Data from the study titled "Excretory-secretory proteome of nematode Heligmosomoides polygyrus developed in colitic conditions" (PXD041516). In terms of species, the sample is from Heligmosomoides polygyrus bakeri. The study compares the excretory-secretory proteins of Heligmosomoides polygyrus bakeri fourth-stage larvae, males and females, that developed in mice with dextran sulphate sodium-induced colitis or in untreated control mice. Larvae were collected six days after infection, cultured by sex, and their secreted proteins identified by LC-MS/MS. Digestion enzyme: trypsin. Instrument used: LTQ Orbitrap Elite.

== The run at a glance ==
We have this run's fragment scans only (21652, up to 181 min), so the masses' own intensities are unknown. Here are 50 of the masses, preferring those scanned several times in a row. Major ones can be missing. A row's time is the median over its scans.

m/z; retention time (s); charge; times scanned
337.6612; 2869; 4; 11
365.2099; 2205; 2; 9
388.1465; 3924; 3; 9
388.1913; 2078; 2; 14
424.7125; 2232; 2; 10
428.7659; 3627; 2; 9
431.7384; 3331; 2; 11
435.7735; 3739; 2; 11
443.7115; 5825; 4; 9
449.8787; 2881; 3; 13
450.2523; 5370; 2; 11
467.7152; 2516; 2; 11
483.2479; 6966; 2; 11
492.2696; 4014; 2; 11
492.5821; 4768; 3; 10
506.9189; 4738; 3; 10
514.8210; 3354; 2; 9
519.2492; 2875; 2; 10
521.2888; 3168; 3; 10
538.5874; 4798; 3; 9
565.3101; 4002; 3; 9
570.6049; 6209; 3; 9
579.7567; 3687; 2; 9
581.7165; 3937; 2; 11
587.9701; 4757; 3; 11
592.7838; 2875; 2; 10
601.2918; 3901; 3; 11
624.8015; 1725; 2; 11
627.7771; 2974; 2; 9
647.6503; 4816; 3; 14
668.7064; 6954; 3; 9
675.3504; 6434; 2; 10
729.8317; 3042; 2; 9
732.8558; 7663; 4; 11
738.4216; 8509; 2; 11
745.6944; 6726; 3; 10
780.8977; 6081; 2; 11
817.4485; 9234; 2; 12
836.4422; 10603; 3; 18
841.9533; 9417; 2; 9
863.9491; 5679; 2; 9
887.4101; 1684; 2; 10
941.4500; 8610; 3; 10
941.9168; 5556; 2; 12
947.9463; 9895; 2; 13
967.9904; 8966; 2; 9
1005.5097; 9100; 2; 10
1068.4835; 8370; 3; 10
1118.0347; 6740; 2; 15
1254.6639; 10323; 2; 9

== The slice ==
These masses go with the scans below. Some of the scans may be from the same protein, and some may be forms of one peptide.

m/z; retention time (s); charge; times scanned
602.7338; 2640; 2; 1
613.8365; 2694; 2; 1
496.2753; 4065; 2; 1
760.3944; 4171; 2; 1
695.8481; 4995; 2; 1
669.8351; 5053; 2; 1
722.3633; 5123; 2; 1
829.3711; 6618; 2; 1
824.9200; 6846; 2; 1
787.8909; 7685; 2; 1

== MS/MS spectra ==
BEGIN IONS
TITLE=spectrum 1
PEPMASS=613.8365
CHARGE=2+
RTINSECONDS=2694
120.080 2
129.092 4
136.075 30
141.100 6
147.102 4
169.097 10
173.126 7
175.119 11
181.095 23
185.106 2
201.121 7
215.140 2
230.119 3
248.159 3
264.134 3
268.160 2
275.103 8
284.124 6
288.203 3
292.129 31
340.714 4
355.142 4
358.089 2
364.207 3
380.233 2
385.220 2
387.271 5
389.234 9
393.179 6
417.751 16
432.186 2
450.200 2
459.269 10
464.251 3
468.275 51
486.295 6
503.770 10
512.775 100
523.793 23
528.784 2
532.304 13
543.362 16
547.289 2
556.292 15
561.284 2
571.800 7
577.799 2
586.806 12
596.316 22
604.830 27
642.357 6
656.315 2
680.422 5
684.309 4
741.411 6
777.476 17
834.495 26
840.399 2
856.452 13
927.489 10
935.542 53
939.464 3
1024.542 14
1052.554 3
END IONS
Ions assigned: 175.12 [y1], 288.20 [y2], 387.27 [y3], 543.36 [y5], 680.42 [y6], 340.71 [y6^2+], 777.48 [y7], 834.50 [y8], 417.75 [y8^2+], 935.54 [y9], 468.28 [y9^2+], 532.30 [y10^2+], 292.13 [b2], 393.18 [b3], 450.20 [b4], 684.31 [b6], 840.40 [b8], 939.46 [b9], 1052.55 [b10], 459.27 [y9-H2O^2+], 523.79 [y10-NH3^2+], 275.10 [b2-NH3], 432.19 [b4-H2O], 264.13 [a2], 656.32 [a6], 604.83 [prec-H2O^2+], 136.08 [Y immonium]
Best hit: YQTGPHGVVIR (99%)
Protein: ML domain-containing protein (HPBE_LOCUS20983, A0A183GF33)

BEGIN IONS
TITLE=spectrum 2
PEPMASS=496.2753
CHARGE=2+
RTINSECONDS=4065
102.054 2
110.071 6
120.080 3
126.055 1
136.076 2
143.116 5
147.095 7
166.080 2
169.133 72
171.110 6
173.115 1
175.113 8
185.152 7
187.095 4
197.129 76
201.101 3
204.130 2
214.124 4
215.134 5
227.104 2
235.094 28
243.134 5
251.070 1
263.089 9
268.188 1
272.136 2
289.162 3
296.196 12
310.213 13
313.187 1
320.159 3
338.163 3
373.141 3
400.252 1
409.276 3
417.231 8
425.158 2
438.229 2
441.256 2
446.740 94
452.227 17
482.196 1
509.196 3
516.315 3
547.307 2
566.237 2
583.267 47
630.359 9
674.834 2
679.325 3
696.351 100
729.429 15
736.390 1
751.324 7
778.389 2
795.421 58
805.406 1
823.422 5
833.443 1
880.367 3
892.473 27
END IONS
Ions assigned: 289.16 [y2], 452.23 [y3], 583.27 [y4], 696.35 [y5], 795.42 [y6], 892.47 [y7], 446.74 [y7^2+], 197.13 [b2], 296.20 [b3], 272.14 [y2-NH3], 566.24 [y4-NH3], 679.33 [y5-NH3], 778.39 [y6-NH3], 438.23 [y7-NH3^2+], 169.13 [a2], 310.21 [internal-PVI], 441.26 [internal-PVIM], 136.08 [Y immonium]
Best hit: VPVIMYNR (99%)
Protein: Zinc metalloproteinase (HPBE_LOCUS25469, A0A183GS00)

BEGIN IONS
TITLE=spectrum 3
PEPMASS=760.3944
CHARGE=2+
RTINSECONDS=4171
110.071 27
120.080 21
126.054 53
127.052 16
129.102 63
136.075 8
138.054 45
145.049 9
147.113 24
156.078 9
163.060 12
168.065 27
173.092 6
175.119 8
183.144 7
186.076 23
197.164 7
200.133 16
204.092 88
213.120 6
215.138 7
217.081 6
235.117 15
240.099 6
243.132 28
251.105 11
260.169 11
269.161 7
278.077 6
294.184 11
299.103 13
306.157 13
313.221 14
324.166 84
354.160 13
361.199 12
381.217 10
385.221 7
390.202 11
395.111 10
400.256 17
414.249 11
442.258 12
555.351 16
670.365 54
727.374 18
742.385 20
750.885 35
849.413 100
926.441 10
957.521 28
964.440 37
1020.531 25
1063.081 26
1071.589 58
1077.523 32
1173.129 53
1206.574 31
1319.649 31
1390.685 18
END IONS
Ions assigned: 147.11 [y1], 294.18 [y2], 381.22 [y3], 849.41 [y7], 964.44 [y8], 1077.52 [y9], 1206.57 [y10], 1319.65 [y11], 1390.69 [y12], 313.22 [b3], 442.26 [b4], 555.35 [b5], 670.37 [b6], 129.10 [y1-H2O], 750.89 [prec-H2O^2+], 120.08 [F immonium]
Best hit: KALELDPNQESFK at M+1 (99%)
Protein: SGTA_dimer domain-containing protein (HPBE_LOCUS17593, A0A3P8EAQ4)

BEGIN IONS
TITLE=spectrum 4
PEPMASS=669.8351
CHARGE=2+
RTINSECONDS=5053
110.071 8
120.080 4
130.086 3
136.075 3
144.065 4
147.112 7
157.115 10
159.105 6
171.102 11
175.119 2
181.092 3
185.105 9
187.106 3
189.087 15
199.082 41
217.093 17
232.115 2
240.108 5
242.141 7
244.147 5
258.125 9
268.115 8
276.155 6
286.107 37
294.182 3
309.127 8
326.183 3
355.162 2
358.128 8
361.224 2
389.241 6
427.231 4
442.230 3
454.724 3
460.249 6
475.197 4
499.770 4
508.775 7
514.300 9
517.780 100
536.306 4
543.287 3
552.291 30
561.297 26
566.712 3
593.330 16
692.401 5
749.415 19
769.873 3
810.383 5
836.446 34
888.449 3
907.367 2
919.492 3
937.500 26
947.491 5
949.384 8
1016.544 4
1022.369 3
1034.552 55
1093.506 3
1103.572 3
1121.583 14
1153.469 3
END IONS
Ions assigned: 147.11 [y1], 276.16 [y2], 389.24 [y3], 536.31 [y4], 593.33 [y5], 692.40 [y6], 749.42 [y7], 836.45 [y8], 937.50 [y9], 1034.55 [y10], 517.78 [y10^2+], 1121.58 [y11], 561.30 [y11^2+], 130.09 [y1-NH3], 919.49 [y9-H2O], 460.25 [y9-H2O^2+], 1016.54 [y10-H2O], 508.78 [y10-H2O^2+], 1103.57 [y11-H2O], 552.29 [y11-H2O^2+], 286.11 [b3-H2O], 189.09 [a2], 442.23 [internal-PTSGV], 120.08 [F immonium]
Best hit: DTSPTSGVGFLEK at M+1 (99%)
Protein: phosphoglycerate mutase (2,3-diphosphoglycerate-independent) (HPBE_LOCUS16336, A0A183G4A8)

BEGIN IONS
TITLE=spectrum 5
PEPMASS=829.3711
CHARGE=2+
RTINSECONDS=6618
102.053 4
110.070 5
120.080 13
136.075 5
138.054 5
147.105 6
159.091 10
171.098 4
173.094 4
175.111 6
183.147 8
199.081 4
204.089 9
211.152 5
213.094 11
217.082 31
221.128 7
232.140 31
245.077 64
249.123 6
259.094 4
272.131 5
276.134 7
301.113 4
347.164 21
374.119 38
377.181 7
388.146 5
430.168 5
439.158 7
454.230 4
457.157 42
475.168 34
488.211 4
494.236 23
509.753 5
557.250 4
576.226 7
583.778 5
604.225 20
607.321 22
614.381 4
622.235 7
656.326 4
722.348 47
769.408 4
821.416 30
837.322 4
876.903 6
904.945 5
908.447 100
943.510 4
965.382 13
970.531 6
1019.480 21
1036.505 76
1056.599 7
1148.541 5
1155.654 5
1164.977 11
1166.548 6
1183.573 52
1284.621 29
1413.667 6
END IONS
Ions assigned: 232.14 [y2], 347.16 [y3], 494.24 [y4], 607.32 [y5], 722.35 [y6], 821.42 [y7], 908.45 [y8], 1036.51 [y9], 1183.57 [y10], 1284.62 [y11], 1413.67 [y12], 245.08 [b2], 374.12 [b3], 475.17 [b4], 622.24 [b5], 837.32 [b7], 1019.48 [y9-NH3], 509.75 [y9-H2O^2+], 1166.55 [y10-NH3], 583.78 [y10-NH3^2+], 457.16 [b4-H2O], 604.23 [b5-H2O], 217.08 [a2], 221.13 [internal-TF-CO], 249.12 [internal-TF], 259.09 [internal-EE], 276.13 [internal-FQ], 377.18 [internal-TFQ], 120.08 [F immonium]
Best hit: DEETFQSVDLFDGR (99%)
Protein: Calponin-homology (CH) domain-containing protein (HPBE_LOCUS354, A0A183F2J2)

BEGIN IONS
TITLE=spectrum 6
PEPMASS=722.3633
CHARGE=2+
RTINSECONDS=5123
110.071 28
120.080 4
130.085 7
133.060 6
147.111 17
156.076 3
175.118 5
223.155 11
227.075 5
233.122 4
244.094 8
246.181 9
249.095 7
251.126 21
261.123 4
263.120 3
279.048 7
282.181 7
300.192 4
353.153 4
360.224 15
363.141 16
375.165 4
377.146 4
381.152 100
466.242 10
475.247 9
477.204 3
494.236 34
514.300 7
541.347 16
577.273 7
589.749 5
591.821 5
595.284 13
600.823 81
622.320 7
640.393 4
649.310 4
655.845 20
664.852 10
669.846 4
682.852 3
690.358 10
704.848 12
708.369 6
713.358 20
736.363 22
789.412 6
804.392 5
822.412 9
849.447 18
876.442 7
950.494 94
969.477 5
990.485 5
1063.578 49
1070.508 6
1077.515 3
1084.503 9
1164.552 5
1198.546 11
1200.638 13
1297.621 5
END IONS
Ions assigned: 147.11 [y1], 246.18 [y2], 360.22 [y3], 475.25 [y4], 622.32 [y5], 736.36 [y6], 849.45 [y7], 950.49 [y8], 1063.58 [y9], 1200.64 [y10], 600.82 [y10^2+], 664.85 [y11^2+], 244.09 [b2], 381.15 [b3], 494.24 [b4], 595.28 [b5], 708.37 [b6], 822.41 [b7], 969.48 [b8], 1084.50 [b9], 1198.55 [b10], 1297.62 [b11], 649.31 [b11^2+], 130.09 [y1-NH3], 591.82 [y10-H2O^2+], 655.85 [y11-H2O^2+], 363.14 [b3-H2O], 577.27 [b5-H2O], 690.36 [b6-H2O], 353.15 [a3], 466.24 [a4], 713.36 [prec-H2O^2+], 377.15 [internal-NFD], 110.07 [H immonium], 120.08 [F immonium]
Best hit: DQHITINFDNVK (99%)
Protein: Zinc metalloproteinase (HPBE_LOCUS25469, A0A183GS00)

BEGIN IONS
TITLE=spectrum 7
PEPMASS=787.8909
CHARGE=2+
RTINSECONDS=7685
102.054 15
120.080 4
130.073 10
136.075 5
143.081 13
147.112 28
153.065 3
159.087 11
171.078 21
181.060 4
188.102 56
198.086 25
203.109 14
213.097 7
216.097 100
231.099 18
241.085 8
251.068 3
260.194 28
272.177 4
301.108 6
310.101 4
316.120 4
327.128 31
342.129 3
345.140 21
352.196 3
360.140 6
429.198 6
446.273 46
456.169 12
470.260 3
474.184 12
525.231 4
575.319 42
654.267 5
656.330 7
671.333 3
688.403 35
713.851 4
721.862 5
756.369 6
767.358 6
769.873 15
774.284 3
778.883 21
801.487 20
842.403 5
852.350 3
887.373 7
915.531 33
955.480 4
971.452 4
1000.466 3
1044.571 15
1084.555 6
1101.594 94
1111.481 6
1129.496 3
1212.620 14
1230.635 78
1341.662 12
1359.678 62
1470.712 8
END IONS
Ions assigned: 147.11 [y1], 260.19 [y2], 446.27 [y3], 575.32 [y4], 688.40 [y5], 801.49 [y6], 915.53 [y7], 1044.57 [y8], 1101.59 [y9], 1230.64 [y10], 1359.68 [y11], 216.10 [b2], 345.14 [b3], 474.18 [b4], 774.28 [b7], 887.37 [b8], 1000.47 [b9], 1129.50 [b10], 1084.56 [y9-NH3], 1212.62 [y10-H2O], 1341.66 [y11-H2O], 671.33 [y11-H2O^2+], 721.86 [y12-H2O^2+], 198.09 [b2-H2O], 327.13 [b3-H2O], 456.17 [b4-H2O], 1111.48 [b10-H2O], 188.10 [a2], 778.88 [prec-H2O^2+], 231.10 [internal-TE], 342.13 [internal-TEE-H2O], 360.14 [internal-TEE], 470.26 [internal-ENLL], 102.05 [E immonium]
Best hit: NTEEGENLLEWIK (99%)
Protein: Calponin-homology (CH) domain-containing protein (HPBE_LOCUS354, A0A183F2J2)

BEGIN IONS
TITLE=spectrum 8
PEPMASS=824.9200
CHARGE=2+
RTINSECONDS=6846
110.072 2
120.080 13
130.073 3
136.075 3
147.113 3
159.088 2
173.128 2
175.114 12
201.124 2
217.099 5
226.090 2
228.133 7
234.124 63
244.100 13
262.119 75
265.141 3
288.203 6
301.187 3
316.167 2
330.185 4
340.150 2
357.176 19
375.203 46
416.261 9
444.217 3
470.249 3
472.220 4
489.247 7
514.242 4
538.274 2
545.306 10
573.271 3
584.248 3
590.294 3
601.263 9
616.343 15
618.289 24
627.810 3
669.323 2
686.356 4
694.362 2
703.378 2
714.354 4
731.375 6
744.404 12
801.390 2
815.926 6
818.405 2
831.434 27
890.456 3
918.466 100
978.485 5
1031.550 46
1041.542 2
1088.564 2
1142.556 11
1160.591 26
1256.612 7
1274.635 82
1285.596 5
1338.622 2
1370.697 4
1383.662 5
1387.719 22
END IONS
Ions assigned: 288.20 [y2], 416.26 [y3], 545.31 [y4], 616.34 [y5], 744.40 [y6], 831.43 [y7], 918.47 [y8], 1031.55 [y9], 1160.59 [y10], 1274.64 [y11], 1387.72 [y12], 694.36 [y12^2+], 262.12 [b2], 375.20 [b3], 489.25 [b4], 618.29 [b5], 731.38 [b6], 818.41 [b7], 1370.70 [y12-NH3], 472.22 [b4-NH3], 601.26 [b5-NH3], 714.35 [b6-NH3], 234.12 [a2], 590.29 [a5], 703.38 [a6], 173.13 [internal-IS-CO], 201.12 [internal-IS], 228.13 [internal-IN], 357.18 [internal-INE], 120.08 [F immonium]
Best hit: NFINEISSQAEQIR (99%)
Protein: ML domain-containing protein (HPBE_LOCUS20983, A0A183GF33)

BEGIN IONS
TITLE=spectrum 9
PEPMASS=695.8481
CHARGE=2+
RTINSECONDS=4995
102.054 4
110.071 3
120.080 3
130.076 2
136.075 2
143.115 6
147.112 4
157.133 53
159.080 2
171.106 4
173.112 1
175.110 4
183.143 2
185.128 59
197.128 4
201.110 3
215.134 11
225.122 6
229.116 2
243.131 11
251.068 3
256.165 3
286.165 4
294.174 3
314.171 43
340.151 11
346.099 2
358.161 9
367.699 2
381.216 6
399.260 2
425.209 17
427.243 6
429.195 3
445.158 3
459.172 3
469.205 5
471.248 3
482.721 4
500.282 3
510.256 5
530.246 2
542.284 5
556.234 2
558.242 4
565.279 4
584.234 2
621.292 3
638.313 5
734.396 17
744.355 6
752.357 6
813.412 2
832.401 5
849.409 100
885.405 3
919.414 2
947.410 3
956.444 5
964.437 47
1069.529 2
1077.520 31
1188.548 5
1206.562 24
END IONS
Ions assigned: 147.11 [y1], 381.22 [y3], 510.26 [y4], 638.31 [y5], 752.36 [y6], 849.41 [y7], 425.21 [y7^2+], 964.44 [y8], 482.72 [y8^2+], 1077.52 [y9], 1206.56 [y10], 185.13 [b2], 314.17 [b3], 542.28 [b5], 621.29 [y5-NH3], 947.41 [y8-NH3], 1188.55 [y10-H2O], 157.13 [a2], 229.12 [internal-LD], 340.15 [internal-ELD-H2O], 358.16 [internal-ELD], 469.21 [internal-PNQE], 471.25 [internal-LELD], 556.23 [internal-PNQES], 102.05 [E immonium], 120.08 [F immonium]
Best hit: ALELDPNQESFK (99%)
Protein: SGTA_dimer domain-containing protein (HPBE_LOCUS17593, A0A3P8EAQ4)

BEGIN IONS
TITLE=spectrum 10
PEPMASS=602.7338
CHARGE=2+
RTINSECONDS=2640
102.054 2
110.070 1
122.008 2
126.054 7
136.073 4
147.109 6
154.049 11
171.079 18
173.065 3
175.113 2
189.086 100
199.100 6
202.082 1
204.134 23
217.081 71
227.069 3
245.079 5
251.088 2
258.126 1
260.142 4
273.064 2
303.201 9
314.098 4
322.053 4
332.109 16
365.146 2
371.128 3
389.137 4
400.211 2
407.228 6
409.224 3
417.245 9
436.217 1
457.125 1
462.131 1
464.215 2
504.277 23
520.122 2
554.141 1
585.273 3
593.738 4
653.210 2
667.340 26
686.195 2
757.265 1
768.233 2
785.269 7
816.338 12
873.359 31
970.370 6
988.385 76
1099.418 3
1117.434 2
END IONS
Ions assigned: 204.13 [y2], 303.20 [y3], 417.25 [y4], 504.28 [y5], 667.34 [y6], 816.34 [y7], 873.36 [y8], 988.39 [y9], 1117.43 [y10], 217.08 [b2], 332.11 [b3], 970.37 [y9-H2O], 1099.42 [y10-H2O], 314.10 [b3-H2O], 520.12 [b5-H2O], 189.09 [a2], 202.08 [internal-SN], 322.05 [internal-DGC[Methylthio]], 365.15 [internal-YSN], 464.22 [internal-YSNV], 102.05 [E immonium]
Best hit: SEDGC[Methylthio]YSNVGK (99%)
Protein: Zinc metalloproteinase (HPBE_LOCUS25469, A0A183GS00)

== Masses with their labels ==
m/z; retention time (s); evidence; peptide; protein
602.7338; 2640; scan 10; SEDGC[Methylthio]YSNVGK; Zinc metalloproteinase (A0A183GS00)
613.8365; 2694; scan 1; YQTGPHGVVIR; ML domain-containing protein (A0A183GF33)
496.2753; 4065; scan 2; VPVIMYNR; Zinc metalloproteinase (A0A183GS00)
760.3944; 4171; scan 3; KALELDPNQESFK at M+1; SGTA_dimer domain-containing protein (A0A3P8EAQ4)
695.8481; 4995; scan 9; ALELDPNQESFK; SGTA_dimer domain-containing protein (A0A3P8EAQ4)
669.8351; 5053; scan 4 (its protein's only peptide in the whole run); DTSPTSGVGFLEK at M+1; phosphoglycerate mutase (2,3-diphosphoglycerate-independent) (A0A183G4A8) (rests on one peptide)
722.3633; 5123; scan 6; DQHITINFDNVK; Zinc metalloproteinase (A0A183GS00)
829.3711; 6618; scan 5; DEETFQSVDLFDGR; Calponin-homology (CH) domain-containing protein (A0A183F2J2)
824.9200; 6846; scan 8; NFINEISSQAEQIR; ML domain-containing protein (A0A183GF33)
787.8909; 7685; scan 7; NTEEGENLLEWIK; Calponin-homology (CH) domain-containing protein (A0A183F2J2)

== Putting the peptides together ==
- Scans 1 and 8: 2 peptides of ML domain-containing protein (HPBE_LOCUS20983, A0A183GF33). These scans cover residues 36-46 and 249-262 of its 266 residues.
- Scans 2, 6 and 10: 3 peptides of Zinc metalloproteinase (HPBE_LOCUS25469, A0A183GS00). These scans cover residues 201-211, 250-261 and 412-419 of its 529 residues.
- Scans 3 and 9: 2 peptides of SGTA_dimer domain-containing protein (HPBE_LOCUS17593, A0A3P8EAQ4). These scans cover residues 193-205 of its 277 residues.
- Scans 5 and 7: 2 peptides of Calponin-homology (CH) domain-containing protein (HPBE_LOCUS354, A0A183F2J2). These scans cover residues 26-38 and 106-119 of its 180 residues.